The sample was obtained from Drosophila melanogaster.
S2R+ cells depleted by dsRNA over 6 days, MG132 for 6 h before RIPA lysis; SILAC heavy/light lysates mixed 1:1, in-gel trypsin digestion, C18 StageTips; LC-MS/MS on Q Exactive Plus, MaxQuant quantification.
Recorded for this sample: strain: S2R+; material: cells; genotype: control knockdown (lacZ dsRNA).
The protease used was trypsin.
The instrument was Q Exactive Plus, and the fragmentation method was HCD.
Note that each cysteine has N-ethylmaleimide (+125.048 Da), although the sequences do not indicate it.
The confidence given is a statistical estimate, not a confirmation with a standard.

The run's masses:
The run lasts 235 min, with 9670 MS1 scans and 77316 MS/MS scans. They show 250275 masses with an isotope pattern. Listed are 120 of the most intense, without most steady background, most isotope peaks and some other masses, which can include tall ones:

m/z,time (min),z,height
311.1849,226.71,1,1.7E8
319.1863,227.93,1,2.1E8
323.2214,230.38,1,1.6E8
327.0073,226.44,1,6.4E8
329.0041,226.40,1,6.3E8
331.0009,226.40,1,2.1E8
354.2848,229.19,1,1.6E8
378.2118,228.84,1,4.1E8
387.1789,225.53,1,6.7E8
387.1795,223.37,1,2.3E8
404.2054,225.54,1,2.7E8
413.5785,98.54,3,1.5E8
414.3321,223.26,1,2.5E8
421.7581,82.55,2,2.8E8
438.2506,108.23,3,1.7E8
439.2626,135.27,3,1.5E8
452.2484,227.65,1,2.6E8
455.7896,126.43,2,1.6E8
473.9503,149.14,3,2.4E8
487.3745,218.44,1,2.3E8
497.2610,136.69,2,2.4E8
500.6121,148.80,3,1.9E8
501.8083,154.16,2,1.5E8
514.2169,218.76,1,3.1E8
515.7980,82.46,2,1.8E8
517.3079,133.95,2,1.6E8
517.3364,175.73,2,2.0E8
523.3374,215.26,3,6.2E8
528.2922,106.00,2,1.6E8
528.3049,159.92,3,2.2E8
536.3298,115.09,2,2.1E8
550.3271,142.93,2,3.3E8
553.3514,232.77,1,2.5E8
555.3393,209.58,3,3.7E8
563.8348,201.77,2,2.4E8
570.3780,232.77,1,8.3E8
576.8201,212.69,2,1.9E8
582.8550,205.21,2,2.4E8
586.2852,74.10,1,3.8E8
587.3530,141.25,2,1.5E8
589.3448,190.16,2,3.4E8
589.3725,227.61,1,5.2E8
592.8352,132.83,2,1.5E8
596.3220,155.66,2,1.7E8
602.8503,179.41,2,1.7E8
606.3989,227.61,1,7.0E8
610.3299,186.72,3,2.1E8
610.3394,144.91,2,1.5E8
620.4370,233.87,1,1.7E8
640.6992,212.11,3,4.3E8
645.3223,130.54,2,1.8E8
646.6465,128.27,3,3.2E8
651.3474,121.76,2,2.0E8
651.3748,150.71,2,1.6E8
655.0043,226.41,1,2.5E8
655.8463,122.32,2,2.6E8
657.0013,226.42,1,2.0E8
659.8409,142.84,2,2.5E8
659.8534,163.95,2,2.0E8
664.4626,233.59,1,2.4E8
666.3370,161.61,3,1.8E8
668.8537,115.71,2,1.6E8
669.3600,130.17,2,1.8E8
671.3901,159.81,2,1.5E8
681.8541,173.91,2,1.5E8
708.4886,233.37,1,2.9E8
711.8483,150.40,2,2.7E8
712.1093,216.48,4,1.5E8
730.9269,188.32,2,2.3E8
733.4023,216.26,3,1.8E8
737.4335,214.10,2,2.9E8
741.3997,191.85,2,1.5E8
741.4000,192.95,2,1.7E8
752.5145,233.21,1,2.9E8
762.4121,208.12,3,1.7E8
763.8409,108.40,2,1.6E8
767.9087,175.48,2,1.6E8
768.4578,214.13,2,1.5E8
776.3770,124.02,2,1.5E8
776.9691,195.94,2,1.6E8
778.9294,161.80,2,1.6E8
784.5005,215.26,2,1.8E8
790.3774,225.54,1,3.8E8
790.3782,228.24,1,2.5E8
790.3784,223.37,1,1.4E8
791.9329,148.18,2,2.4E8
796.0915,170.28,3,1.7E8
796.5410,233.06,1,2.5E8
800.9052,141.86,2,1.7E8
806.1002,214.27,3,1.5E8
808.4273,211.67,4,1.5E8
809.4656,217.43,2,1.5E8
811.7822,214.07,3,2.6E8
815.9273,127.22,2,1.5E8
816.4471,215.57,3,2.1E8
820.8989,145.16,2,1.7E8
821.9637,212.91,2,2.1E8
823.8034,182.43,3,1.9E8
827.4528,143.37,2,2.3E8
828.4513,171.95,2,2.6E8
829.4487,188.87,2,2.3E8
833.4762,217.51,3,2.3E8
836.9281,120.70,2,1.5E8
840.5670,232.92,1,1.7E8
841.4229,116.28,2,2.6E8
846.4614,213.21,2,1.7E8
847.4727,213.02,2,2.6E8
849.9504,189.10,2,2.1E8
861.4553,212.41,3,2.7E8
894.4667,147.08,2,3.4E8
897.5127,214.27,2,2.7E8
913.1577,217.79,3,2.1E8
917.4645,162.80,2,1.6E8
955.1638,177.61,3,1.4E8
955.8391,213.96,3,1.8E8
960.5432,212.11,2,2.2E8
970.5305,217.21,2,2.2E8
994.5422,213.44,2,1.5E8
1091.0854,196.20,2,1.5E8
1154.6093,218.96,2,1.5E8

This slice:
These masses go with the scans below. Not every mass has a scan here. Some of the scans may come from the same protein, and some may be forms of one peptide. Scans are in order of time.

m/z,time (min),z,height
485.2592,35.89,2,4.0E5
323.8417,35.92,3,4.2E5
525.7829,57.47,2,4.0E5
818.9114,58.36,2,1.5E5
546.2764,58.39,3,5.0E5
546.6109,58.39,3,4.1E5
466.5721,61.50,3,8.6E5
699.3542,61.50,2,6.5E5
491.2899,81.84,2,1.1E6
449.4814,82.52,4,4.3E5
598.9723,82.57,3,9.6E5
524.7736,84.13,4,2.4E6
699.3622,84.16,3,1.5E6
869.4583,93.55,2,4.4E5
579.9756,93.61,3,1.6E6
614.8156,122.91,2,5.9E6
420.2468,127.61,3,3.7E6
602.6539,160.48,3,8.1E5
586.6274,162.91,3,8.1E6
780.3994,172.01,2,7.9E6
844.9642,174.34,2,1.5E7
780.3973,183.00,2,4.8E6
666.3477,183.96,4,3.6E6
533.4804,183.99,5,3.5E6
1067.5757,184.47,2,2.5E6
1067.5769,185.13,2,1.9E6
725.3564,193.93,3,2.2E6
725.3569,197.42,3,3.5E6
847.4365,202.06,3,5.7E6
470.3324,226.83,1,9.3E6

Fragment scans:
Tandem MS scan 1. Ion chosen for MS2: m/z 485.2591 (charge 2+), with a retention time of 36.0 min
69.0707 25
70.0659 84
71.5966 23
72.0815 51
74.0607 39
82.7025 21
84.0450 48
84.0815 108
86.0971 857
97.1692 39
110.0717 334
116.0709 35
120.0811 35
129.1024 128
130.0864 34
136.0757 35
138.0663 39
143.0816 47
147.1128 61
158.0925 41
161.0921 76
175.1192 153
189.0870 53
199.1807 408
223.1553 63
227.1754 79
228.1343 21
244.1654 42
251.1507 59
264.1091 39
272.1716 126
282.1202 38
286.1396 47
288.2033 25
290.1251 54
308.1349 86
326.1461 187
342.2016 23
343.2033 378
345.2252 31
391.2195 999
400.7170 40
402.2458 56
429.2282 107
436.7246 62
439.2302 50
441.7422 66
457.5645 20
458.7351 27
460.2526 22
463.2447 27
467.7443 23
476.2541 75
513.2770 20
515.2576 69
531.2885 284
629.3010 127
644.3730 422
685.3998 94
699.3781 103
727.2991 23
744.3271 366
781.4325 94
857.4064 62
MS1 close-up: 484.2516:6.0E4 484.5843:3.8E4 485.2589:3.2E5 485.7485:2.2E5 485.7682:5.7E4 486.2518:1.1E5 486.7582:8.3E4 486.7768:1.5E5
Identified fragments: immonium T = 74.0607 | immonium E-H2O = 84.0450 | immonium L/I = 86.0971 | immonium H = 110.0717 | y(1)-NH3 = 158.0925 | a(2) = 161.0921 | y(1) = 175.1192 | b(2) = 189.0870 | int. HI-CO = 223.1553 | int. NL = 228.1343 | int. HI = 251.1507 | y(2) = 288.2033 | b(3)-H2O = 308.1349 | b(3) = 326.1461 | y(6)^2+ = 391.2195 | y(3) = 402.2458 | b(4) = 439.2302 | y(7)^2+ = 441.7422 | prec-H2O^2+ = 476.2541 | y(4)-H2O = 513.2770 | y(4) = 531.2885 | y(5) = 644.3730 | y(6) = 781.4325
Ranking:
1. STHIENLR - confident
Source protein: Coronin (pod1, D6W4T8)

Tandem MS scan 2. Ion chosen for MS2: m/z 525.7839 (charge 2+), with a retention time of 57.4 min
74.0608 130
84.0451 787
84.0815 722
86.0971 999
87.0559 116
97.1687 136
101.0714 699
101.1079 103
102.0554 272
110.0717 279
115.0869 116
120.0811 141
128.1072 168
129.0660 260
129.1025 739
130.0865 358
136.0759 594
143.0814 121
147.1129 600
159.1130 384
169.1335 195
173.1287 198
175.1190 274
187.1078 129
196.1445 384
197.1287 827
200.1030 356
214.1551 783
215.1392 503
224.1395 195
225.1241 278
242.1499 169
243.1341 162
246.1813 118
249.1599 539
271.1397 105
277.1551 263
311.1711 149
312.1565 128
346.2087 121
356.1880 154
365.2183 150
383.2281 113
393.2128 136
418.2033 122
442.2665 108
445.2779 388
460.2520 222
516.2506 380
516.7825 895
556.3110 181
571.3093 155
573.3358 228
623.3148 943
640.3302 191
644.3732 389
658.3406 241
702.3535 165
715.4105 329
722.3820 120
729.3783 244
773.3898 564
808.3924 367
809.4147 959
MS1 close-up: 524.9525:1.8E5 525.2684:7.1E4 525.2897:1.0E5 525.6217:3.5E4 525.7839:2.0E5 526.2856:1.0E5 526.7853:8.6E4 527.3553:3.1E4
Identified fragments: immonium Q-NH3 = 84.0451 | immonium K-NH3 = 84.0815 | immonium L/I = 86.0971 | immonium N = 87.0559 | a(1) = 101.0714 | immonium K = 101.1079 | y(1)-H2O = 129.1025 | y(1)-NH3 = 130.0865 | immonium Y = 136.0759 | y(1) = 147.1129 | a(2) = 214.1551 | b(2)-H2O = 224.1395 | b(2)-NH3 = 225.1241 | b(2) = 242.1499 | b(3)-H2O = 311.1711 | y(3) = 346.2087 | y(4) = 460.2520 | prec-H2O^2+ = 516.7825 | y(5) = 623.3148 | y(6) = 722.3820 | y(7) = 809.4147
Ranking:
1. QISVYNAQK - confident
Source protein: Coronin (pod1, D6W4T8)
Probably co-isolated: KAELESAQAAQAQVK, charge 3, m/z 524.62; its peaks: y(2) = 246.1813 | b(4) = 442.2665 | y(4) = 445.2779 | b(5) = 571.3093 | y(5) = 573.3358 | y(6) = 644.3732 | b(6) = 658.3406 | y(7) = 715.4105 | b(7) = 729.3783

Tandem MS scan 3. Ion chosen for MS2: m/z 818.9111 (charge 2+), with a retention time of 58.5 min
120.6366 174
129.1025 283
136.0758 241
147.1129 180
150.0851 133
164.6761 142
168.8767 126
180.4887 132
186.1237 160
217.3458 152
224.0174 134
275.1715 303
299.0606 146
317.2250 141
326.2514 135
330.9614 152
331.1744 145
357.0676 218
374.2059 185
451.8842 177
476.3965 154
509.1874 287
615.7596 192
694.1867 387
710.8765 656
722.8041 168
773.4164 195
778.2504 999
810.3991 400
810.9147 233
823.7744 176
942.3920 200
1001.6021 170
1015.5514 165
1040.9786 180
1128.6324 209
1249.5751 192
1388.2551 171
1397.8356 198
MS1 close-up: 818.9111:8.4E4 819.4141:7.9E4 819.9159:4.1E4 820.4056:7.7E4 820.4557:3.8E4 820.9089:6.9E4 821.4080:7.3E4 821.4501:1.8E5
Identified fragments: y(1)-H2O = 129.1025 | immonium Y = 136.0758 | y(1) = 147.1129 | y(2) = 275.1715 | b(4) = 509.1874 | y(11)^2+ = 710.8765 | y(6) = 773.4164 | prec-NH3^2+ = 810.3991 | y(8) = 1015.5514 | y(9) = 1128.6324 | b(10) = 1249.5751
Ranking:
1. SEYEINKQQEIQK - confident
Source protein: Coronin (pod1, D6W4T8)

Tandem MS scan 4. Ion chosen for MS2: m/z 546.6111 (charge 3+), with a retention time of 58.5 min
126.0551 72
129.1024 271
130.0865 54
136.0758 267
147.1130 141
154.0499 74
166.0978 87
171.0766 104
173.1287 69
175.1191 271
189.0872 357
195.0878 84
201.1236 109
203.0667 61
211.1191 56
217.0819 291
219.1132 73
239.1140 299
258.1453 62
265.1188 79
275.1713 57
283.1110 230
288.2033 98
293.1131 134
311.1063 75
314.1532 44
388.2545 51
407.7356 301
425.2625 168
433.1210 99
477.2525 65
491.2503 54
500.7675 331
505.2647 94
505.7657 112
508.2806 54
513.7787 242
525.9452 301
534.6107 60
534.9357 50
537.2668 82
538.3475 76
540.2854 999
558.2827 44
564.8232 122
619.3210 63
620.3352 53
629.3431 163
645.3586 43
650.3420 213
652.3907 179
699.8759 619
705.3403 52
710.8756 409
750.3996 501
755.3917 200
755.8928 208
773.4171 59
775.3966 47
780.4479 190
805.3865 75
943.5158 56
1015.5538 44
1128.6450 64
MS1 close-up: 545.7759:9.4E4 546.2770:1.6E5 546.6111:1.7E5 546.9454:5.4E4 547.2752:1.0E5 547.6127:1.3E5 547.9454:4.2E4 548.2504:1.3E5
Identified fragments: y(1)-H2O = 129.1024 | y(1)-NH3 = 130.0865 | immonium Y = 136.0758 | y(1) = 147.1130 | a(2) = 189.0872 | b(2) = 217.0819 | y(2)-NH3 = 258.1453 | y(2) = 275.1713 | y(3) = 388.2545 | y(8)^2+ = 508.2806 | y(9)^2+ = 564.8232 | y(10)-H2O^2+ = 620.3352 | y(10)^2+ = 629.3431 | y(5) = 645.3586 | y(11)^2+ = 710.8756 | y(6) = 773.4171 | y(12)^2+ = 775.3966 | y(8) = 1015.5538 | y(9) = 1128.6450
Ranking:
1. SEYEINKQQEIQK with an M+1 precursor - confident
Source protein: Coronin (pod1, D6W4T8)

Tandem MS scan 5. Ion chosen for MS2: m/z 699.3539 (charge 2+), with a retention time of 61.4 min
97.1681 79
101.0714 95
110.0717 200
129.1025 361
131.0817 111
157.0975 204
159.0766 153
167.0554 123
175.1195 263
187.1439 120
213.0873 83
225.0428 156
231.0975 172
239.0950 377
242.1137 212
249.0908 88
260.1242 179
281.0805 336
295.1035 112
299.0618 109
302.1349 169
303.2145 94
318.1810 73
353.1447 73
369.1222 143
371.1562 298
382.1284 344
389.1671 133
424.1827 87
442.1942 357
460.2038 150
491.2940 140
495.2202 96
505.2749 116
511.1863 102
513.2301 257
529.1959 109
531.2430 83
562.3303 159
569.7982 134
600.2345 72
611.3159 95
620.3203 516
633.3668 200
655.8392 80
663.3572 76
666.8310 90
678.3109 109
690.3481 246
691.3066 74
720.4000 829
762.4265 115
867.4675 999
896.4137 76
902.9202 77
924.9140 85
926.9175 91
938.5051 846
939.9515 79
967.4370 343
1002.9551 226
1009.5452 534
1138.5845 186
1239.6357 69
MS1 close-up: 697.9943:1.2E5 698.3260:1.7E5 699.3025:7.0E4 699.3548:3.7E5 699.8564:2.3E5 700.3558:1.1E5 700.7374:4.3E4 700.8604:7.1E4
Identified fragments: a(2) = 131.0817 | b(2) = 159.0766 | y(1) = 175.1195 | int. TE-H2O = 213.0873 | int. TE = 231.0975 | b(3)-H2O = 242.1137 | b(3) = 260.1242 | int. ATE = 302.1349 | y(2) = 303.2145 | b(4)-H2O = 371.1562 | b(4) = 389.1671 | b(5)-H2O = 442.1942 | b(5) = 460.2038 | y(4) = 491.2940 | y(10)^2+ = 505.2749 | b(6)-H2O = 513.2301 | b(6) = 531.2430 | y(5) = 562.3303 | y(11)^2+ = 569.7982 | y(12)-H2O^2+ = 611.3159 | y(12)^2+ = 620.3203 | y(6) = 633.3668 | y(13)^2+ = 655.8392 | b(7) = 678.3109 | prec-H2O^2+ = 690.3481 | y(7) = 720.4000 | y(8) = 867.4675 | y(9) = 938.5051 | y(10) = 1009.5452 | y(11) = 1138.5845 | y(12) = 1239.6357
Ranking:
1. SATEAAFSAASTKR - confident
Source protein: Coronin (pod1, D6W4T8)

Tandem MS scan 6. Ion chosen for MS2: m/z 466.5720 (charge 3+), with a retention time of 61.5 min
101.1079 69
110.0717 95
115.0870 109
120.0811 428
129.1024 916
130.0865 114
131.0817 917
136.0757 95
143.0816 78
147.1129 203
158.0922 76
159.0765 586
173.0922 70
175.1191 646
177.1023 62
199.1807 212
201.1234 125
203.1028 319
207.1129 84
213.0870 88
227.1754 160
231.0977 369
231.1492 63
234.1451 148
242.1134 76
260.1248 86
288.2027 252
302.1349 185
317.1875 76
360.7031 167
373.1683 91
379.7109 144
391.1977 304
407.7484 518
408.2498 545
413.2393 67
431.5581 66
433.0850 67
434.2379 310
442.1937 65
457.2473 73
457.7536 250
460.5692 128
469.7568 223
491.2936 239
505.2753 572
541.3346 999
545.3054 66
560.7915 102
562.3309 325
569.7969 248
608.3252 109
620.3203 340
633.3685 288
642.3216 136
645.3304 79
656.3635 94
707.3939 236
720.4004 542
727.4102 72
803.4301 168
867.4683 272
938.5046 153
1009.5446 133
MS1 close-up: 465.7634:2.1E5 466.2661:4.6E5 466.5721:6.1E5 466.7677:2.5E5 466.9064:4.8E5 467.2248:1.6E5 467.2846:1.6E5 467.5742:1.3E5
Same neutral mass as scan 5, in a different charge state and at about the same time. Recurring here: scan 5's y(6), y(7), y(8), y(9), y(10), y(10)^2+, y(11)^2+ and y(12)^2+.
Identified fragments: immonium K = 101.1079 | int. AA-CO = 115.0870 | immonium F = 120.0811 | a(2) = 131.0817 | int. AA = 143.0816 | y(1)-NH3 = 158.0922 | b(2) = 159.0765 | int. AT = 173.0922 | y(1) = 175.1191 | int. TE-CO = 203.1028 | int. TE-H2O = 213.0870 | int. TE = 231.0977 | b(3)-H2O = 242.1134 | b(3) = 260.1248 | int. ATE = 302.1349 | y(6)^2+ = 317.1875 | y(7)^2+ = 360.7031 | y(8)^2+ = 434.2379 | b(5)-H2O = 442.1937 | prec-H2O^3+ = 460.5692 | y(9)^2+ = 469.7568 | y(4) = 491.2936 | y(10)^2+ = 505.2753 | y(5)-NH3 = 545.3054 | y(11)-H2O^2+ = 560.7915 | y(5) = 562.3309 | y(11)^2+ = 569.7969 | y(12)^2+ = 620.3203 | y(6) = 633.3685 | y(7) = 720.4004 | y(8) = 867.4683 | y(9) = 938.5046 | y(10) = 1009.5446
Ranking:
1. SATEAAFSAASTKR - confident
Source protein: Coronin (pod1, D6W4T8)
Probably co-isolated: KFDPPLSK, charge 2, m/z 466.27; its peaks: y(1) = 147.1129 | y(2) = 234.1451 | b(3) = 391.1977 | y(5) = 541.3346 | y(6) = 656.3635 | y(7) = 803.4301

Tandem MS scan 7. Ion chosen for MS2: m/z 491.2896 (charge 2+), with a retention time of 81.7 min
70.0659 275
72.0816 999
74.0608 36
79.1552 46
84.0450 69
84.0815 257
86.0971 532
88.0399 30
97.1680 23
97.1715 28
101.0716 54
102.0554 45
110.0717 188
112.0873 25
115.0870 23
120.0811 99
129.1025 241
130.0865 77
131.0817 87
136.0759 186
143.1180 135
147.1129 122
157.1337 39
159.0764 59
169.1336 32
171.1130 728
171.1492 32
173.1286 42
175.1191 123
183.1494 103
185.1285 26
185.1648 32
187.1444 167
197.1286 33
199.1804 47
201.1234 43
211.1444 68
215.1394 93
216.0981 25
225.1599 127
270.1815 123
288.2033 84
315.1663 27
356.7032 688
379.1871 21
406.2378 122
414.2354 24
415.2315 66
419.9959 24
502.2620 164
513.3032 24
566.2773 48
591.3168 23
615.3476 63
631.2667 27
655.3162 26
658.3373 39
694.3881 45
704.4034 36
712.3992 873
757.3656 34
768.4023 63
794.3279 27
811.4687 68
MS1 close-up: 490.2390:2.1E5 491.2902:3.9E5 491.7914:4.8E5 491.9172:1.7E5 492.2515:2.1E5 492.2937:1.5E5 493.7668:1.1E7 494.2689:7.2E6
Identified fragments: immonium P = 70.0659 | immonium V = 72.0816 | immonium K-NH3 = 84.0815 | immonium L/I = 86.0971 | y(1)-H2O = 129.1025 | y(1)-NH3 = 130.0865 | a(2) = 143.1180 | y(1) = 147.1129 | int. VP-CO = 169.1336 | b(2) = 171.1130 | int. LS-CO = 173.1286 | int. PL-CO = 183.1494 | int. VP = 197.1286 | int. LS = 201.1234 | int. PL = 211.1444 | b(3) = 270.1815 | y(8)^2+ = 356.7032 | y(9)^2+ = 406.2378 | y(5) = 415.2315 | y(6) = 502.2620 | y(7) = 615.3476 | y(8)-H2O = 694.3881 | y(8) = 712.3992 | y(9) = 811.4687
Ranking:
1. VAVPLSGPGGK - confident
Source protein: Coronin (pod1, D6W4T8)

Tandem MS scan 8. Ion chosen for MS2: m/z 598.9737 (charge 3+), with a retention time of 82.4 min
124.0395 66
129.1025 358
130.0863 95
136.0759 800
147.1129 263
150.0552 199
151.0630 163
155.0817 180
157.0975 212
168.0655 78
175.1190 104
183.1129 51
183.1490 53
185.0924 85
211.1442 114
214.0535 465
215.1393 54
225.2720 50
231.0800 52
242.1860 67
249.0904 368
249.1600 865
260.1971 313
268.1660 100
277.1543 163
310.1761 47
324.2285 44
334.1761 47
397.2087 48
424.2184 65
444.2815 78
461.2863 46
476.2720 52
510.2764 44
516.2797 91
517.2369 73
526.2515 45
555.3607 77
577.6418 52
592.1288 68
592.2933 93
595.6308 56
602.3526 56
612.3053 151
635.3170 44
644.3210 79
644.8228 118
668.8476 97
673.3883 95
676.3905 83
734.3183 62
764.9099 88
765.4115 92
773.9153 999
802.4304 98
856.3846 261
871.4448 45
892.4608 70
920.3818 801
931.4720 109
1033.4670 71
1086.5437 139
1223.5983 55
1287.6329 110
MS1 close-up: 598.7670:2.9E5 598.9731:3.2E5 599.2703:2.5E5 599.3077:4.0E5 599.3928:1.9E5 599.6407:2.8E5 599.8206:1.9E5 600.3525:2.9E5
Identified fragments: y(1)-H2O = 129.1025 | y(1)-NH3 = 130.0863 | y(1) = 147.1129 | b(2)-CH4SO = 185.0924 | b(2)-H2O = 231.0800 | y(2)-H2O = 242.1860 | b(2) = 249.0904 | y(2) = 260.1971 | int. PLL = 324.2285 | int. PLLH = 461.2863 | y(4) = 476.2720 | y(14)^3+ = 516.2797 | prec-CH4SO^3+ = 577.6418 | y(11)^2+ = 612.3053 | y(12)^2+ = 668.8476 | y(6) = 676.3905 | y(14)-H2O^2+ = 764.9099 | y(14)-H2O^2+ isotope = 765.4115 | y(14)^2+ = 773.9153 | y(8) = 892.4608 | y(10) = 1086.5437 | y(11) = 1223.5983
Ranking:
1. TM[+15.9949]PLLHGHTDTVTDLK - confident
Source protein: Coronin (pod1, D6W4T8)
Probably co-isolated: YLGEM[+15.9949]YNYK, charge 2, m/z 598.77; its peaks: b(2) = 277.1543 | y(2) = 310.1761 | b(3) = 334.1761 | y(3) = 424.2184 | y(5) = 734.3183 | y(7) = 920.3818 | y(8) = 1033.4670

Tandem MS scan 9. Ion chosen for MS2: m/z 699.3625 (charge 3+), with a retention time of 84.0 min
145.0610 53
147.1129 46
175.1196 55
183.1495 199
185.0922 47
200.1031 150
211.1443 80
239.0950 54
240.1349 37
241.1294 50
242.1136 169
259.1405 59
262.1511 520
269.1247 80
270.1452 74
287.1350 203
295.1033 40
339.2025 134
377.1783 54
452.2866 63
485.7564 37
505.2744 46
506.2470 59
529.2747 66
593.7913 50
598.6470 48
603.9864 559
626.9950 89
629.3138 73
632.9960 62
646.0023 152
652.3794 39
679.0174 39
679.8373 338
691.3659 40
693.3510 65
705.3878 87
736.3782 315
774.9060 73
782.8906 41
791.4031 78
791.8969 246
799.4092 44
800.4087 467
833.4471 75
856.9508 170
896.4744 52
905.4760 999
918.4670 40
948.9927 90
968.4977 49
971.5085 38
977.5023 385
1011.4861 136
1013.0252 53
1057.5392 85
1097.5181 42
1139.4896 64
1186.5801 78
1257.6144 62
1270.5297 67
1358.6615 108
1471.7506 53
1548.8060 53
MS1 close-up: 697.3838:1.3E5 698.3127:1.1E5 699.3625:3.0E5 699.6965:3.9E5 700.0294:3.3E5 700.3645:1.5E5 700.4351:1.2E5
Identified fragments: int. GS = 145.0610 | y(1) = 175.1196 | int. PI-CO = 183.1495 | int. SP = 185.0922 | b(3) = 200.1031 | int. PI = 211.1443 | int. GSP = 242.1136 | a(4) = 259.1405 | y(2) = 262.1511 | b(4)-H2O = 269.1247 | b(4) = 287.1350 | int. PIQ = 339.2025 | y(3) = 377.1783 | int. PIQL = 452.2866 | y(8)^2+ = 485.7564 | y(4) = 505.2744 | y(9)^2+ = 529.2747 | y(10)^2+ = 593.7913 | y(11)^2+ = 629.3138 | y(17)^3+ = 632.9960 | y(12)^2+ = 679.8373 | y(6) = 705.3878 | y(13)^2+ = 736.3782 | y(14)-H2O^2+ = 791.4031 | y(14)-NH3^2+ = 791.8969 | y(14)^2+ = 800.4087 | y(7) = 833.4471 | y(15)^2+ = 856.9508 | y(16)-H2O^2+ = 896.4744 | y(16)^2+ = 905.4760 | y(17)^2+ = 948.9927 | y(18)-H2O^2+ = 968.4977 | y(18)^2+ = 977.5023 | y(19)^2+ = 1013.0252 | y(9) = 1057.5392 | y(10) = 1186.5801 | y(11) = 1257.6144 | y(12) = 1358.6615 | y(13) = 1471.7506
Ranking:
1. AAGSPIQLTAESHQSIKDSR - confident
Source protein: Coronin (pod1, D6W4T8)

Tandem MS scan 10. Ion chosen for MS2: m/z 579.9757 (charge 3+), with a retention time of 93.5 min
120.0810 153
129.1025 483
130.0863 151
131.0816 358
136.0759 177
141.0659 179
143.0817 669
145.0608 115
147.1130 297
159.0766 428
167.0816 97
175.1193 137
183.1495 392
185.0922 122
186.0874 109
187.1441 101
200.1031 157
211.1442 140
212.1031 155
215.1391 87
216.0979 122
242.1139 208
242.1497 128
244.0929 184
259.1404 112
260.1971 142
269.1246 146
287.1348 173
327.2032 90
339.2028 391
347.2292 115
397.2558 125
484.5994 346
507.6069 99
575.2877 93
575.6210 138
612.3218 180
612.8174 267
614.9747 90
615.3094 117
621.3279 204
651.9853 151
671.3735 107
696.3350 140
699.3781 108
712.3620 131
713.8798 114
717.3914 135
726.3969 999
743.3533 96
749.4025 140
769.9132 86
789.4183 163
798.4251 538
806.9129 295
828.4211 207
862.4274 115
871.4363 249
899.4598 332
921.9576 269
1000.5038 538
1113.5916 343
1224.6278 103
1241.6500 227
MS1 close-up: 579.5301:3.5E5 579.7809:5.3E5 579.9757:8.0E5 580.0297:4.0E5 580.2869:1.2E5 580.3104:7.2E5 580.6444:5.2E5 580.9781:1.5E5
Relative to scan 9, the neutral mass is about 358.16 Da lighter. The peaks in common include that scan's b(3) and b(4). Moved by the same mass: that scan's y(4) to 147.1130 (y(1) here), y(6) to 347.2292 (y(3) here), y(9) to 699.3781 (y(6) here), y(10) to 828.4211 (y(7) here), y(11) to 899.4598 (y(8) here).
Identified fragments: y(1)-H2O = 129.1025 | y(1)-NH3 = 130.0863 | b(2) = 143.0817 | int. GS = 145.0608 | y(1) = 147.1130 | int. SP-H2O = 167.0816 | int. PI-CO = 183.1495 | int. SP = 185.0922 | int. LT-CO = 187.1441 | b(3) = 200.1031 | int. PI = 211.1442 | int. LT = 215.1391 | int. QS = 216.0979 | int. GSP = 242.1139 | int. IQ = 242.1497 | a(4) = 259.1404 | y(2) = 260.1971 | b(4)-H2O = 269.1246 | b(4) = 287.1348 | int. PIQ = 339.2028 | y(3) = 347.2292 | y(11)-H2O^2+ = 612.3218 | y(11)-NH3^2+ = 612.8174 | y(11)^2+ = 621.3279 | y(6) = 699.3781 | y(13)-H2O^2+ = 717.3914 | y(13)^2+ = 726.3969 | y(14)^2+ = 769.9132 | y(15)-H2O^2+ = 789.4183 | y(15)^2+ = 798.4251 | y(7) = 828.4211 | y(8) = 899.4598 | y(9) = 1000.5038 | y(10) = 1113.5916 | y(11)-NH3 = 1224.6278 | y(11) = 1241.6500
Ranking:
1. AAGSPIQLTAESHQSIK - confident
Source protein: Coronin (pod1, D6W4T8)

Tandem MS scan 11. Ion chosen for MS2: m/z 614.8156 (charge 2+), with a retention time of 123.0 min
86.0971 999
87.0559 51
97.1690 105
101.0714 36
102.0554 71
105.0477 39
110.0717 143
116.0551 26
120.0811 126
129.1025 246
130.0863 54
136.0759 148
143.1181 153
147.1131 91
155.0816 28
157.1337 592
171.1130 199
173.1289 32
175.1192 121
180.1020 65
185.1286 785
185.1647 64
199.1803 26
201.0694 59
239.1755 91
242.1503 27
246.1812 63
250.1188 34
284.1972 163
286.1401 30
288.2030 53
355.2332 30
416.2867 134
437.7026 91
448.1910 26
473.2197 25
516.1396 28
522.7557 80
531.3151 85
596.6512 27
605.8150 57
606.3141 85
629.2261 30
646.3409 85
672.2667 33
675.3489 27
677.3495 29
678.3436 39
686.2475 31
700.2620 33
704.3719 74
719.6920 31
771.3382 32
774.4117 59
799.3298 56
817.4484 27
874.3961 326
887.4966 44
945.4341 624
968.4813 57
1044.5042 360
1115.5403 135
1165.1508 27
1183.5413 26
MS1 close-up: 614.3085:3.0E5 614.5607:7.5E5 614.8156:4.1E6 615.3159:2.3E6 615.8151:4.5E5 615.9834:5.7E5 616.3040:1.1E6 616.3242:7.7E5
Identified fragments: immonium L/I = 86.0971 | y(1)-H2O = 129.1025 | y(1)-NH3 = 130.0863 | int. AV-CO = 143.1181 | y(1) = 147.1131 | a(2) = 157.1337 | int. AV = 171.1130 | b(2) = 185.1286 | int. AVA = 242.1503 | y(2) = 246.1812 | b(3) = 284.1972 | int. DGI = 286.1401 | b(4) = 355.2332 | y(4) = 416.2867 | y(7)^2+ = 437.7026 | y(8)^2+ = 473.2197 | int. CDDG = 516.1396 | y(9)^2+ = 522.7557 | y(5) = 531.3151 | prec-H2O^2+ = 605.8150 | prec-H2O^2+ isotope = 606.3141 | y(6) = 646.3409 | y(7) = 874.3961 | y(8) = 945.4341 | y(9) = 1044.5042 | y(10) = 1115.5403
Ranking:
1. LAVACDDGIVK - confident
Source protein: Coronin (pod1, D6W4T8)

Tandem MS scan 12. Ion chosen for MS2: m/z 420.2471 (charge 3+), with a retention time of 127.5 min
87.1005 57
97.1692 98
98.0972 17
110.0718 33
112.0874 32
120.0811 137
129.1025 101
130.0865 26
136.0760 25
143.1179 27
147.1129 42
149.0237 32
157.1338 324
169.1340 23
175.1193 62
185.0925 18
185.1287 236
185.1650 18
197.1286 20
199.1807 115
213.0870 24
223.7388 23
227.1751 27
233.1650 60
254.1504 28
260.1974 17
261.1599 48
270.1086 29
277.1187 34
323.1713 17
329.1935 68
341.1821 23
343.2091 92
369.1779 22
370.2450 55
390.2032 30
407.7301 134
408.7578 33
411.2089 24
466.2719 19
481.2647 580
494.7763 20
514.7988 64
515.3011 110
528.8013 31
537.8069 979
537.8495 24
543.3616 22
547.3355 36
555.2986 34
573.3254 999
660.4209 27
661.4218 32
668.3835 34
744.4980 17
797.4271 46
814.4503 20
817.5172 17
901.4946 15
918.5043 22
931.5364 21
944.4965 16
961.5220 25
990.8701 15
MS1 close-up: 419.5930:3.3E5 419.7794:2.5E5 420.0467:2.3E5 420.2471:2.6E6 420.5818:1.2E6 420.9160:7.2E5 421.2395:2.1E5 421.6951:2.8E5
Identified fragments: immonium R-NH3 = 112.0874 | immonium F = 120.0811 | a(2) = 157.1338 | y(1) = 175.1193 | b(2) = 185.1287 | int. IF-CO = 233.1650 | int. IF = 261.1599 | int. FE = 277.1187 | y(3) = 329.1935 | y(6)^2+ = 343.2091 | int. IFE = 390.2032 | y(7)^2+ = 407.7301 | y(8)^2+ = 481.2647 | y(9)-H2O^2+ = 528.8013 | y(9)^2+ = 537.8069 | y(5)-NH3 = 555.2986 | y(10)^2+ = 573.3254 | y(6)-NH3 = 668.3835 | y(7)-NH3 = 797.4271 | y(7) = 814.4503 | y(8)-NH3 = 944.4965 | y(8) = 961.5220
Ranking:
1. IAIFELSRPGR - confident
Source protein: Coronin (pod1, D6W4T8)

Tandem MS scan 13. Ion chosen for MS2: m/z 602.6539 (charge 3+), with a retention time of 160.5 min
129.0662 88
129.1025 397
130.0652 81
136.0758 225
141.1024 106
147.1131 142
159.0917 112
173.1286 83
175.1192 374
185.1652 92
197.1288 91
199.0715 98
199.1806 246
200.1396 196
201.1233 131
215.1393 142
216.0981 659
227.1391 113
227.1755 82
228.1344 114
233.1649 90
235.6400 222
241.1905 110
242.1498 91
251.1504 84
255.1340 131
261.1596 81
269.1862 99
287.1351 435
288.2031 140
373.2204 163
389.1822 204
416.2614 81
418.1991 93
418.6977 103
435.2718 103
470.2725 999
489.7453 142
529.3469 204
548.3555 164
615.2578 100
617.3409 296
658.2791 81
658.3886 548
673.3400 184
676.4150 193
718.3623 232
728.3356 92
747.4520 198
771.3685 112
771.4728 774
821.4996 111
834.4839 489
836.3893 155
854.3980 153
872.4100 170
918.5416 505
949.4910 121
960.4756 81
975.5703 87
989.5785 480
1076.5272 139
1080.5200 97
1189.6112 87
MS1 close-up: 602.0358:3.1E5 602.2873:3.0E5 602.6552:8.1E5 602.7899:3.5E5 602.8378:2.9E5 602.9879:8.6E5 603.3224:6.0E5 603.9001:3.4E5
Identified fragments: y(1) = 175.1192 | y(2) = 288.2031 | y(3) = 435.2718 | y(4) = 548.3555 | b(5) = 658.2791 | y(5) = 676.4150 | y(6) = 747.4520 | b(6) = 771.3685 | y(7) = 834.4839 | b(7)-H2O = 854.3980 | b(7) = 872.4100
Ranking:
1. QEREDLTVSAQLFLR with an M+1 precursor - fairly confident

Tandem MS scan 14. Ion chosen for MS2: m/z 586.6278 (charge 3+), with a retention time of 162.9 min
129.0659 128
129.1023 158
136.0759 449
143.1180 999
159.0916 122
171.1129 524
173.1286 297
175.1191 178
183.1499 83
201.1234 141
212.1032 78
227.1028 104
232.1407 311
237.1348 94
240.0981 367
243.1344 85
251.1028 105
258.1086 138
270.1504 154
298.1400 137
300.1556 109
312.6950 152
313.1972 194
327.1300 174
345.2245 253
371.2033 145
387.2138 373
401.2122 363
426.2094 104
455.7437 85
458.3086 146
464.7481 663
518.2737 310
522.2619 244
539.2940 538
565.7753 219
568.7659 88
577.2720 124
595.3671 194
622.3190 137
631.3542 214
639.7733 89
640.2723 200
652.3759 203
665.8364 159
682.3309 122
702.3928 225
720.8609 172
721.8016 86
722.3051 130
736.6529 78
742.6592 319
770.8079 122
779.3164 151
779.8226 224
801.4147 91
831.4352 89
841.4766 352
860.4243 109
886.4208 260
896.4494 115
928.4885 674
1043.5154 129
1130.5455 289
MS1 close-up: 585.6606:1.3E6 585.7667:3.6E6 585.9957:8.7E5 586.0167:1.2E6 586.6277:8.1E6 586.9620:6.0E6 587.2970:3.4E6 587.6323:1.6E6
Identified fragments: y(1)-H2O = 129.1023 | a(2) = 143.1180 | b(2) = 171.1129 | int. PEA = 298.1400 | b(3) = 300.1556 | y(3) = 371.2033 | y(8)-H2O^2+ = 455.7437 | y(8)^2+ = 464.7481 | y(4) = 518.2737 | y(9)^2+ = 522.2619 | y(10)^2+ = 565.7753 | y(11)^2+ = 622.3190 | y(5) = 631.3542 | y(12)^2+ = 665.8364 | y(6) = 702.3928 | y(13)-H2O^2+ = 720.8609 | y(7) = 831.4352 | y(8) = 928.4885 | y(9) = 1043.5154 | y(10) = 1130.5455
Ranking:
1. GLEQSLSDPEAIFSHK - confident
Source protein: Coronin (pod1, D6W4T8)

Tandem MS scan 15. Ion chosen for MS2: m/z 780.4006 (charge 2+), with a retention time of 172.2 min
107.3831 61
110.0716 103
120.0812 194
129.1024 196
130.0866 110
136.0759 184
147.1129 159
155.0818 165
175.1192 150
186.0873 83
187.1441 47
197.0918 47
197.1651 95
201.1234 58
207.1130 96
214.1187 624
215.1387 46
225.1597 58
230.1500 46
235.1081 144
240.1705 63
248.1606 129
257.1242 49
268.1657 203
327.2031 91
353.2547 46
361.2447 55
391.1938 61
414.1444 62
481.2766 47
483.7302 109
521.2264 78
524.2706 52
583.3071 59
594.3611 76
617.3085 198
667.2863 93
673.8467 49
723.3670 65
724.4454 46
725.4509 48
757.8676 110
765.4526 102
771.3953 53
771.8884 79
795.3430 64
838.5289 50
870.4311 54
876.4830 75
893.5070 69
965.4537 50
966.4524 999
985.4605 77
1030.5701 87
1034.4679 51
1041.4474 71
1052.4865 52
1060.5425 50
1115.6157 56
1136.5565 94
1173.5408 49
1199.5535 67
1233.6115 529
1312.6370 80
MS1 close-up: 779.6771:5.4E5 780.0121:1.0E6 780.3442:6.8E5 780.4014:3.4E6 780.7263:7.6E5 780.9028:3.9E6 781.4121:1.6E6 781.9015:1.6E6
Identified fragments: immonium H = 110.0716 | immonium F = 120.0812 | y(1)-H2O = 129.1024 | y(1)-NH3 = 130.0866 | y(1) = 147.1129 | y(2)-H2O = 230.1500 | y(2) = 248.1606 | y(3) = 361.2447 | b(5) = 667.2863 | y(7) = 765.4526 | prec-H2O^2+ = 771.3953 | prec-NH3^2+ = 771.8884 | b(6) = 795.3430 | y(8)-NH3 = 876.4830 | y(8) = 893.5070 | b(8) = 965.4537 | y(9) = 1030.5701 | b(9)-H2O = 1034.4679 | b(9) = 1052.4865 | b(10) = 1199.5535 | b(11) = 1312.6370
Ranking:
1. CTSLHQGLSFLTK - confident
Source protein: Coronin (pod1, D6W4T8)

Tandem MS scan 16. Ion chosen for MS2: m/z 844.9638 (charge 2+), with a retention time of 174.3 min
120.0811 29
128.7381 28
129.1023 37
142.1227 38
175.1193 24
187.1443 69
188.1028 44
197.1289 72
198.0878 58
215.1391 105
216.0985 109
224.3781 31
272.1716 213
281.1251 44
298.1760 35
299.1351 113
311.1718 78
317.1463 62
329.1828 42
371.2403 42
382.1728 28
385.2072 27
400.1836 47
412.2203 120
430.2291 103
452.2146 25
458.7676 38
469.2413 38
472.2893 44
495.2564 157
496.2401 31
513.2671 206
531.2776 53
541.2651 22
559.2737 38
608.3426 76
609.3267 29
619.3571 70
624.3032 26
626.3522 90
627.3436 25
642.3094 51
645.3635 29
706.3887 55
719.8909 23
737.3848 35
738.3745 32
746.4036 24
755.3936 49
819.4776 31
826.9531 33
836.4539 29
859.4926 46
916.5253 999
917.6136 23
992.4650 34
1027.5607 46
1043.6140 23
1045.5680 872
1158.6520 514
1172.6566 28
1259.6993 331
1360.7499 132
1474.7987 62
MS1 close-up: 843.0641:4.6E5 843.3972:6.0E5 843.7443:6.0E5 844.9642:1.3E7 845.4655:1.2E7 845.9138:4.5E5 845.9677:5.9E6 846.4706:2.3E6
Identified fragments: immonium F = 120.0811 | y(1) = 175.1193 | a(2) = 187.1443 | int. TN-CO = 188.1028 | b(2)-H2O = 197.1289 | int. TN-H2O = 198.0878 | b(2) = 215.1391 | int. TN = 216.0985 | y(2) = 272.1716 | int. PLS = 298.1760 | int. TNT-H2O = 299.1351 | b(3)-H2O = 311.1718 | int. TNT = 317.1463 | b(3) = 329.1828 | y(3) = 371.2403 | b(4)-H2O = 412.2203 | b(4) = 430.2291 | y(8)^2+ = 458.7676 | y(4) = 472.2893 | b(5)-H2O = 513.2671 | b(5) = 531.2776 | y(5) = 619.3571 | b(6)-H2O = 626.3522 | int. PLSFTV = 645.3635 | y(6) = 706.3887 | b(7)-H2O = 755.3936 | y(7) = 819.4776 | prec-NH3^2+ = 836.4539 | y(8) = 916.5253 | y(9)-H2O = 1027.5607 | y(9) = 1045.5680 | y(10) = 1158.6520 | y(11) = 1259.6993 | y(12) = 1360.7499 | y(13) = 1474.7987
Ranking:
1. LTNTTIEPLSFTVPR - confident
Source protein: Coronin (pod1, D6W4T8)
Probably co-isolated: VTQSVEAILAADSAIAK, charge 2, m/z 843.97; its peaks: y(8) = 746.4036 | y(9) = 859.4926 | y(11) = 1043.6140 | y(12) = 1172.6566

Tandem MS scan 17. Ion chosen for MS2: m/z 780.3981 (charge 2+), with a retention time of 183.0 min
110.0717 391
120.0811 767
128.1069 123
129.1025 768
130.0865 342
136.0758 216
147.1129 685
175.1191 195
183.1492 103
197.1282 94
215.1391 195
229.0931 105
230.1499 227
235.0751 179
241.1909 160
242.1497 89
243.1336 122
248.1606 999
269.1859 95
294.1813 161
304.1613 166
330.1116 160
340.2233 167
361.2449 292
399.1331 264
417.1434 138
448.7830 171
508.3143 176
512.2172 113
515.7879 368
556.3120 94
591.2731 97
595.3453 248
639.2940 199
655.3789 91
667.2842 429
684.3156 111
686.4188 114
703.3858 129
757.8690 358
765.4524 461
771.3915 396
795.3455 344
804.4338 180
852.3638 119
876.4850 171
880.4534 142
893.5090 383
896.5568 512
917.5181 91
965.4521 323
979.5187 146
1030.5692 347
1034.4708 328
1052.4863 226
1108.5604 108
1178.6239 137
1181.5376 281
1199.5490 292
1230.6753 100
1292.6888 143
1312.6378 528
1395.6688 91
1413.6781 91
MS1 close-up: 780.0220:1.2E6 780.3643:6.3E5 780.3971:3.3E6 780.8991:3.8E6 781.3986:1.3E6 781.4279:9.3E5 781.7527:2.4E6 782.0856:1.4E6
Same precursor as scan 15, but 11 min later. Shared peaks include that scan's b(10), b(11), y(1), y(2), y(3), y(7), y(8) and y(9).
Identified fragments: immonium H = 110.0717 | immonium F = 120.0811 | y(1)-H2O = 129.1025 | y(1)-NH3 = 130.0865 | y(1) = 147.1129 | int. LT-H2O = 197.1282 | int. LT = 215.1391 | y(2)-H2O = 230.1499 | y(2) = 248.1606 | b(2) = 330.1116 | y(3) = 361.2449 | b(3)-H2O = 399.1331 | b(3) = 417.1434 | y(4) = 508.3143 | b(4)-H2O = 512.2172 | y(9)^2+ = 515.7879 | b(10)-H2O^2+ = 591.2731 | y(5) = 595.3453 | a(5) = 639.2940 | b(5) = 667.2842 | y(7) = 765.4524 | prec-H2O^2+ = 771.3915 | b(6) = 795.3455 | b(7) = 852.3638 | y(8)-NH3 = 876.4850 | y(8) = 893.5090 | b(8) = 965.4521 | y(9) = 1030.5692 | b(9)-H2O = 1034.4708 | b(9) = 1052.4863 | b(10)-H2O = 1181.5376 | b(10) = 1199.5490 | y(11) = 1230.6753 | b(11) = 1312.6378 | b(12)-H2O = 1395.6688 | b(12) = 1413.6781
Ranking:
1. CTSLHQGLSFLTK - confident
Source protein: Coronin (pod1, D6W4T8)

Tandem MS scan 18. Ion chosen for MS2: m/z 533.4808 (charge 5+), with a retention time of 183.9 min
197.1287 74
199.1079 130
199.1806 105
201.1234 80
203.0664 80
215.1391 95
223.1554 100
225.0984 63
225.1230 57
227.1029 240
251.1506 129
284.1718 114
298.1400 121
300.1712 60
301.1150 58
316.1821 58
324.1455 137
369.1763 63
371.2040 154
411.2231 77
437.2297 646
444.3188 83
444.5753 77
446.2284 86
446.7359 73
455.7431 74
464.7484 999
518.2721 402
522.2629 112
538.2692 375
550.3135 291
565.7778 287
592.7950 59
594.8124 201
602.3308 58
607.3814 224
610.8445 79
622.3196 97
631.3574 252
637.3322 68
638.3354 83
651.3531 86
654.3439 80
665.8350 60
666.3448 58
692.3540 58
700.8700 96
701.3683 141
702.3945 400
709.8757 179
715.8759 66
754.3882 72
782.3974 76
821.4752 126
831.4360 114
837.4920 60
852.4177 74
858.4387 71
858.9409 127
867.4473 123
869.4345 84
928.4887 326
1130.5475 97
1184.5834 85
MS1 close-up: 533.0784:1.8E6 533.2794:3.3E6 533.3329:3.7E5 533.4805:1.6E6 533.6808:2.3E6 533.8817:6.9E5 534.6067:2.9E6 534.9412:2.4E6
Identified fragments: int. PE-CO = 199.1079 | int. SL = 201.1234 | int. SD = 203.0664 | int. HI-CO = 223.1554 | int. SH = 225.0984 | int. PE = 227.1029 | int. HI = 251.1506 | y(2) = 284.1718 | int. PEA = 298.1400 | b(2) = 300.1712 | y(5)^2+ = 316.1821 | int. WH = 324.1455 | y(3) = 371.2040 | int. PEAI = 411.2231 | b(3) = 437.2297 | b(11)^3+ = 444.5753 | y(8)-H2O^2+ = 455.7431 | y(8)^2+ = 464.7484 | y(4) = 518.2721 | y(9)^2+ = 522.2629 | b(4) = 550.3135 | y(10)^2+ = 565.7778 | b(10)^2+ = 602.3308 | y(11)^2+ = 622.3196 | y(5) = 631.3574 | int. PEKGLE = 654.3439 | y(12)^2+ = 665.8350 | b(12)-H2O^2+ = 700.8700 | b(12)-NH3^2+ = 701.3683 | y(6) = 702.3945 | b(12)^2+ = 709.8757 | y(7) = 831.4360 | b(15)-H2O^2+ = 858.4387 | b(15)-NH3^2+ = 858.9409 | b(15)^2+ = 867.4473 | y(8) = 928.4887 | y(10) = 1130.5475
Ranking:
1. IWHIPEKGLEQSLSDPEAIFSHK with an M+2 precursor - confident
Source protein: Coronin (pod1, D6W4T8)

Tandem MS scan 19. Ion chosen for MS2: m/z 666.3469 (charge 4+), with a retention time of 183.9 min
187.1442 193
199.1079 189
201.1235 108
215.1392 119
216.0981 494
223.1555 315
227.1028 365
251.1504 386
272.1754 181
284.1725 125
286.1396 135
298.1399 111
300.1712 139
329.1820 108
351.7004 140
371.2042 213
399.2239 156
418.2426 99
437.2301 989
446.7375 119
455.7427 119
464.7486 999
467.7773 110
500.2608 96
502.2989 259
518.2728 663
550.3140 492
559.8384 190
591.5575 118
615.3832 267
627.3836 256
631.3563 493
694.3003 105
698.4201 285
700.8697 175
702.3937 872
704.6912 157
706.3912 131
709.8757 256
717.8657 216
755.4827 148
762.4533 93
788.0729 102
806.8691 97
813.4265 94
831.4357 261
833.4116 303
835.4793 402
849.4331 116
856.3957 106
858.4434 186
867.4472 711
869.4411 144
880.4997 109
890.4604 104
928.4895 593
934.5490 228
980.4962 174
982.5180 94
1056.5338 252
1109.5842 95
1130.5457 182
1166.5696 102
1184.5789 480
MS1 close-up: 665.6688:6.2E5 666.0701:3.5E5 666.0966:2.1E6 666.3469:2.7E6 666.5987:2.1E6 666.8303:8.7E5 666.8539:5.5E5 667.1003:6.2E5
Identified fragments: int. PE-CO = 199.1079 | int. SL = 201.1235 | int. QS = 216.0981 | int. HI-CO = 223.1555 | int. PE = 227.1028 | int. HI = 251.1504 | a(2) = 272.1754 | y(2) = 284.1725 | int. PEA = 298.1399 | b(2) = 300.1712 | int. QSL = 329.1820 | y(6)^2+ = 351.7004 | y(3) = 371.2042 | b(3) = 437.2301 | y(8)-H2O^2+ = 455.7427 | y(8)^2+ = 464.7486 | y(4)-H2O = 500.2608 | y(4) = 518.2728 | b(4) = 550.3140 | y(5) = 631.3563 | b(12)-H2O^2+ = 700.8697 | y(6) = 702.3937 | y(19)^3+ = 704.6912 | b(12)^2+ = 709.8757 | y(21)^3+ = 788.0729 | y(7)-H2O = 813.4265 | y(7) = 831.4357 | b(15)-H2O^2+ = 858.4434 | b(15)^2+ = 867.4472 | y(8) = 928.4895 | b(17)^2+ = 980.4962 | y(19)^2+ = 1056.5338 | y(10) = 1130.5457
Ranking:
1. IWHIPEKGLEQSLSDPEAIFSHK with an M+1 precursor - confident
Source protein: Coronin (pod1, D6W4T8)

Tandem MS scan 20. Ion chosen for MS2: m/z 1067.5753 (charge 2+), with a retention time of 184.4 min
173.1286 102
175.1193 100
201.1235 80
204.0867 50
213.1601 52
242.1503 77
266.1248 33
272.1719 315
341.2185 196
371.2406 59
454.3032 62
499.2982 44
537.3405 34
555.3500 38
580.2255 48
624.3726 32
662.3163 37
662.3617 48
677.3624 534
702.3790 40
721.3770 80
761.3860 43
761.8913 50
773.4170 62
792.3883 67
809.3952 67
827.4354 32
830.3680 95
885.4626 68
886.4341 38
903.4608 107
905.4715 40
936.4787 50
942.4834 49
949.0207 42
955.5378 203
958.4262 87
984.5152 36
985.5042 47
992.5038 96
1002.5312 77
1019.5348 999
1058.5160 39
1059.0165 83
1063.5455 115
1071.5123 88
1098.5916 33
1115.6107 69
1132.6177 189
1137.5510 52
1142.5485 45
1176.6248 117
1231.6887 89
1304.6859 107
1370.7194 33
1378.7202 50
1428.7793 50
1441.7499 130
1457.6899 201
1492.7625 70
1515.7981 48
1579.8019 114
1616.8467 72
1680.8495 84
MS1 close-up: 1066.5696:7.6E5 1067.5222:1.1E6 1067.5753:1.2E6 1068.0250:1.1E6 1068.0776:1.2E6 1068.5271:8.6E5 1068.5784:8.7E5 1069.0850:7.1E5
Identified fragments: y(1) = 175.1193 | b(2) = 213.1601 | int. LQ = 242.1503 | y(2) = 272.1719 | b(3) = 341.2185 | y(3) = 371.2406 | b(4) = 454.3032 | y(4) = 499.2982 | b(5)-H2O = 537.3405 | b(5) = 555.3500 | b(6)-H2O = 624.3726 | y(5) = 662.3617 | y(6) = 809.3952 | b(8)-NH3 = 886.4341 | b(8) = 903.4608 | y(8)-CH4SO = 955.5378 | b(9)-H2O = 984.5152 | b(9)-NH3 = 985.5042 | b(9) = 1002.5312 | y(8) = 1019.5348 | b(10)-NH3 = 1098.5916 | b(10) = 1115.6107 | y(9) = 1132.6177 | y(10) = 1231.6887 | y(11) = 1378.7202 | y(12) = 1492.7625 | y(13)-CH4SO = 1515.7981 | y(13) = 1579.8019 | y(14)-CH4SO = 1616.8467 | y(14) = 1680.8495
Ranking:
1. VLQLTSNM[+15.9949]VIPIM[+15.9949]YQVPR - confident
Source protein: Coronin (pod1, D6W4T8)

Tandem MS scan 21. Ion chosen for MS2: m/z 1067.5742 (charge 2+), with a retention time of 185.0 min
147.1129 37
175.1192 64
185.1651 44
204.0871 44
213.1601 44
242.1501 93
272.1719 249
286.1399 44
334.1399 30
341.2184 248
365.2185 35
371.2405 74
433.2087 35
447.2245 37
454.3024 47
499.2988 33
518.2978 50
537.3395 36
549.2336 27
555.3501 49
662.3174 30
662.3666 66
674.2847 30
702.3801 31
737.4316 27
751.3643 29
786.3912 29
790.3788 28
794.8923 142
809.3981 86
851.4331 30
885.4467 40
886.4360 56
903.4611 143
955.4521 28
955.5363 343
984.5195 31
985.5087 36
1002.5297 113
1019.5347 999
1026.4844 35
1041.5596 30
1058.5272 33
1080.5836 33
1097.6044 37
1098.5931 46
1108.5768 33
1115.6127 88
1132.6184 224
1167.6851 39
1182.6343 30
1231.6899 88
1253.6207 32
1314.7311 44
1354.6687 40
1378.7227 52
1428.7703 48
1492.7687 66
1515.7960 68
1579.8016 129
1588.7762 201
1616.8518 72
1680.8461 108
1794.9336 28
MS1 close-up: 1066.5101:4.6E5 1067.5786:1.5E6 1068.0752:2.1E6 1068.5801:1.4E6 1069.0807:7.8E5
Same precursor as scan 20. Shared peaks include that scan's y(6), y(8), y(9), y(10), y(11), y(12), y(13) and y(14).
Identified fragments: y(1) = 175.1192 | a(2) = 185.1651 | b(2) = 213.1601 | int. LQ = 242.1501 | y(2) = 272.1719 | b(3) = 341.2184 | y(3) = 371.2405 | b(4) = 454.3024 | y(4) = 499.2988 | b(5)-H2O = 537.3395 | b(5) = 555.3501 | y(5) = 662.3666 | y(6) = 809.3981 | b(8)-H2O = 885.4467 | b(8)-NH3 = 886.4360 | b(8) = 903.4611 | y(8)-CH4SO = 955.5363 | b(9)-H2O = 984.5195 | b(9)-NH3 = 985.5087 | b(9) = 1002.5297 | y(8) = 1019.5347 | b(10)-H2O = 1097.6044 | b(10)-NH3 = 1098.5931 | b(10) = 1115.6127 | y(9) = 1132.6184 | y(10)-CH4SO = 1167.6851 | y(10) = 1231.6899 | y(11)-CH4SO = 1314.7311 | y(11) = 1378.7227 | y(12)-CH4SO = 1428.7703 | y(12) = 1492.7687 | y(13)-CH4SO = 1515.7960 | y(13) = 1579.8016 | y(14)-CH4SO = 1616.8518 | y(14) = 1680.8461
Ranking:
1. VLQLTSNM[+15.9949]VIPIM[+15.9949]YQVPR - confident
Source protein: Coronin (pod1, D6W4T8)

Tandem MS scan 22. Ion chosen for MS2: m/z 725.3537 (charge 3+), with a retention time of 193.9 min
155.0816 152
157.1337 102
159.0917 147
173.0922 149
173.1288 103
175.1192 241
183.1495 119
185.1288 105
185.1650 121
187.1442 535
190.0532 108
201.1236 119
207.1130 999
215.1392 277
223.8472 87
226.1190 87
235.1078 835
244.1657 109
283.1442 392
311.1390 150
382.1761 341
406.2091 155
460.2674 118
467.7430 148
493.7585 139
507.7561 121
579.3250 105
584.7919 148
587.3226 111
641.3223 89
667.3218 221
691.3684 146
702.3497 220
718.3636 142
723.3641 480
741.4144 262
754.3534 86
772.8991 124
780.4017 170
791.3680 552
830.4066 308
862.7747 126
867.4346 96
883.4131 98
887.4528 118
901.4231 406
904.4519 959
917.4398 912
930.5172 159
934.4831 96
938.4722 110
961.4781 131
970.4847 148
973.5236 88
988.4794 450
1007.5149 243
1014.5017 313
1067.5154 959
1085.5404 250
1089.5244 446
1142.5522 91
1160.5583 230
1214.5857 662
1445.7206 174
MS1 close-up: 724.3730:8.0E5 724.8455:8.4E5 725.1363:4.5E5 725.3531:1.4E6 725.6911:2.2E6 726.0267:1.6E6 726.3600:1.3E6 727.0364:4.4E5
Identified fragments: int. AT-H2O = 155.0816 | int. LA-CO = 157.1337 | int. AT = 173.0922 | int. LA = 185.1288 | a(2) = 207.1130 | b(2) = 235.1078 | b(9)^2+ = 507.7561 | b(11)-H2O^2+ = 584.7919 | y(4) = 587.3226 | int. PFHDGL = 667.3218 | y(5) = 702.3497 | y(6) = 830.4066 | b(8)-H2O = 883.4131 | b(8) = 901.4231 | y(7) = 917.4398 | y(17)-H2O^2+ = 961.4781 | y(17)^2+ = 970.4847 | y(8) = 988.4794 | b(9) = 1014.5017 | b(10) = 1085.5404 | y(9) = 1089.5244 | y(10)-H2O = 1142.5522 | y(10) = 1160.5583
Ranking:
1. FSPFHDGLLATASQDCLVK - fairly confident
Source protein: Coronin (pod1, D6W4T8)

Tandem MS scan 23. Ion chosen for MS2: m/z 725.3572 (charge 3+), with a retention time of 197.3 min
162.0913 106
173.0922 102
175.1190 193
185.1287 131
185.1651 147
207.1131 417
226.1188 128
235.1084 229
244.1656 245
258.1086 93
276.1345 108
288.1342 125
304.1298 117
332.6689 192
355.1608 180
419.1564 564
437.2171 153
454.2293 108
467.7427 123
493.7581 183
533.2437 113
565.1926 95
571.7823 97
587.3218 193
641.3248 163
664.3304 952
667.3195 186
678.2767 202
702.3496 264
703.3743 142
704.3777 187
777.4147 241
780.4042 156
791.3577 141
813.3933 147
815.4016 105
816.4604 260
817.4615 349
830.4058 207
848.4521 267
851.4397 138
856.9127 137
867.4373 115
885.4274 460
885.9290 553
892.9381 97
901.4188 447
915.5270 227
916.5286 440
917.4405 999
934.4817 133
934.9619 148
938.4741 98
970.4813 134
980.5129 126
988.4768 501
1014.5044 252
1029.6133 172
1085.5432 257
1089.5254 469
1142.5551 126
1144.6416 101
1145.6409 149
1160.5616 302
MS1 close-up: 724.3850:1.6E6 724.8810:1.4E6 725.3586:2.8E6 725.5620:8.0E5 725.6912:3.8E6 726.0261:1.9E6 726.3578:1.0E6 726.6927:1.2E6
Same precursor as scan 22, but 3 min later. The peaks in common include that scan's y(4), y(5), y(6), y(7), y(8), y(9), y(10) and y(17)^2+.
Identified fragments: a(2) = 207.1131 | b(2) = 235.1084 | y(10)-H2O^2+ = 571.7823 | y(4) = 587.3218 | int. PFHDGL = 667.3195 | y(5) = 702.3496 | y(6) = 830.4058 | b(8) = 901.4188 | y(7) = 917.4405 | y(17)^2+ = 970.4813 | y(8) = 988.4768 | b(9) = 1014.5044 | b(10) = 1085.5432 | y(9) = 1089.5254 | y(10)-H2O = 1142.5551 | y(10) = 1160.5616
Ranking:
1. FSPFHDGLLATASQDCLVK - confident
Source protein: Coronin (pod1, D6W4T8)

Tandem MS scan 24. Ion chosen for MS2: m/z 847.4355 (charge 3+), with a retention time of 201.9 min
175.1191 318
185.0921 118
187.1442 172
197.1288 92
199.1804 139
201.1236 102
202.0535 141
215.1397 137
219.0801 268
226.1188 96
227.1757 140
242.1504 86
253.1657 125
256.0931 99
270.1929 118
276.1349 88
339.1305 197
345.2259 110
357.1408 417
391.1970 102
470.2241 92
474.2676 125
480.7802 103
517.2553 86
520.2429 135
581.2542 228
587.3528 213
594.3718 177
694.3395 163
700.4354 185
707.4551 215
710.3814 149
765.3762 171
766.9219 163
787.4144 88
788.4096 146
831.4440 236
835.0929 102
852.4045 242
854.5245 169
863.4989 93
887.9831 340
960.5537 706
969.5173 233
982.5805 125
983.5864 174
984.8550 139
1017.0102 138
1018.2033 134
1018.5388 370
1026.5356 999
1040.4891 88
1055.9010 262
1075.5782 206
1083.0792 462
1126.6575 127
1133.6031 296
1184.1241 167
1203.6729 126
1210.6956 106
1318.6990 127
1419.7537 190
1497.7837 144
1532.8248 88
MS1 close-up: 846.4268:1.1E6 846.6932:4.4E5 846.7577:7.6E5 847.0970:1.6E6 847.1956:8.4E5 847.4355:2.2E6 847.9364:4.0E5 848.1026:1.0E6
Identified fragments: y(1) = 175.1191 | int. TI-CO = 187.1442 | int. TI-H2O = 197.1288 | int. LI-CO = 199.1804 | int. TI = 215.1397 | int. LI = 227.1757 | b(3)-H2O = 256.0931 | y(2)-H2O = 270.1929 | y(3) = 345.2259 | b(4)-H2O = 357.1408 | int. INY = 391.1970 | b(5)-H2O = 470.2241 | y(4) = 474.2676 | y(8)^2+ = 480.7802 | int. NYLE = 520.2429 | y(5) = 587.3528 | y(6) = 700.4354 | y(12)^2+ = 710.3814 | y(13)^2+ = 766.9219 | y(14)^2+ = 831.4440 | y(7) = 863.4989 | y(15)^2+ = 887.9831 | y(8) = 960.5537 | y(16)^2+ = 969.5173 | y(17)^2+ = 1026.5356 | y(9) = 1075.5782 | y(18)^2+ = 1083.0792 | y(19)^2+ = 1133.6031 | y(20)^2+ = 1184.1241 | y(10) = 1203.6729 | y(11) = 1318.6990 | y(12) = 1419.7537 | y(13) = 1532.8248
Ranking:
1. GDTTINYLEITDKDPYLIEGLR with an M+1 precursor - confident
Source protein: Coronin (pod1, D6W4T8)

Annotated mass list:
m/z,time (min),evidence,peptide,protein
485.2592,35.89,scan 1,STHIENLR,pod1
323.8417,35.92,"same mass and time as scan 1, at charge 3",STHIENLR,pod1
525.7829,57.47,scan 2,QISVYNAQK,pod1
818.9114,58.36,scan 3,SEYEINKQQEIQK,pod1
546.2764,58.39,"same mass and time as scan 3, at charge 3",SEYEINKQQEIQK,pod1
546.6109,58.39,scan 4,SEYEINKQQEIQK with an M+1 precursor,pod1
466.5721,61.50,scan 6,SATEAAFSAASTKR,pod1
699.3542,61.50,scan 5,SATEAAFSAASTKR,pod1
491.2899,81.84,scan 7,VAVPLSGPGGK,pod1
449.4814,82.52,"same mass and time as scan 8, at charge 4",TM[+15.9949]PLLHGHTDTVTDLK,pod1
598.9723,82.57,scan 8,TM[+15.9949]PLLHGHTDTVTDLK,pod1
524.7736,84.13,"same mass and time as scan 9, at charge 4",AAGSPIQLTAESHQSIKDSR,pod1
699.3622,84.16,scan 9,AAGSPIQLTAESHQSIKDSR,pod1
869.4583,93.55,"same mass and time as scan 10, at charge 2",AAGSPIQLTAESHQSIK,pod1
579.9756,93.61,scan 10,AAGSPIQLTAESHQSIK,pod1
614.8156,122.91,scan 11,LAVACDDGIVK,pod1
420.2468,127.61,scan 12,IAIFELSRPGR,pod1
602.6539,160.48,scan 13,QEREDLTVSAQLFLR with an M+1 precursor,-
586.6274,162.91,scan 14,GLEQSLSDPEAIFSHK,pod1
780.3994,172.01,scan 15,CTSLHQGLSFLTK,pod1
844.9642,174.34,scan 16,LTNTTIEPLSFTVPR,pod1
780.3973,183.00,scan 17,CTSLHQGLSFLTK,pod1
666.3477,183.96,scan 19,IWHIPEKGLEQSLSDPEAIFSHK with an M+1 precursor,pod1
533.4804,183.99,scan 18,IWHIPEKGLEQSLSDPEAIFSHK with an M+2 precursor,pod1
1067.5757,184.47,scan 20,VLQLTSNM[+15.9949]VIPIM[+15.9949]YQVPR,pod1
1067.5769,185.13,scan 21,VLQLTSNM[+15.9949]VIPIM[+15.9949]YQVPR,pod1
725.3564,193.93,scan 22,FSPFHDGLLATASQDCLVK,pod1
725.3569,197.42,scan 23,FSPFHDGLLATASQDCLVK,pod1
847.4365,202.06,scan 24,GDTTINYLEITDKDPYLIEGLR with an M+1 precursor,pod1
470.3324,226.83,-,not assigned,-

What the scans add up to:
- Scans 1, 2, 3, 4, 5, 6, 7, 8, 9, 10, 11, 12, 14, 15, 16, 17, 18, 19, 20, 21, 22, 23 and 24: 17 peptides of Coronin (pod1, D6W4T8). These scans cover residues 71-128, 202-221, 285-306, 333-350, 788-801, 823-830, 850-871, 899-909, 1047-1055, 1113-1125, 1141-1155 and 1227-1239 of its 1266 residues.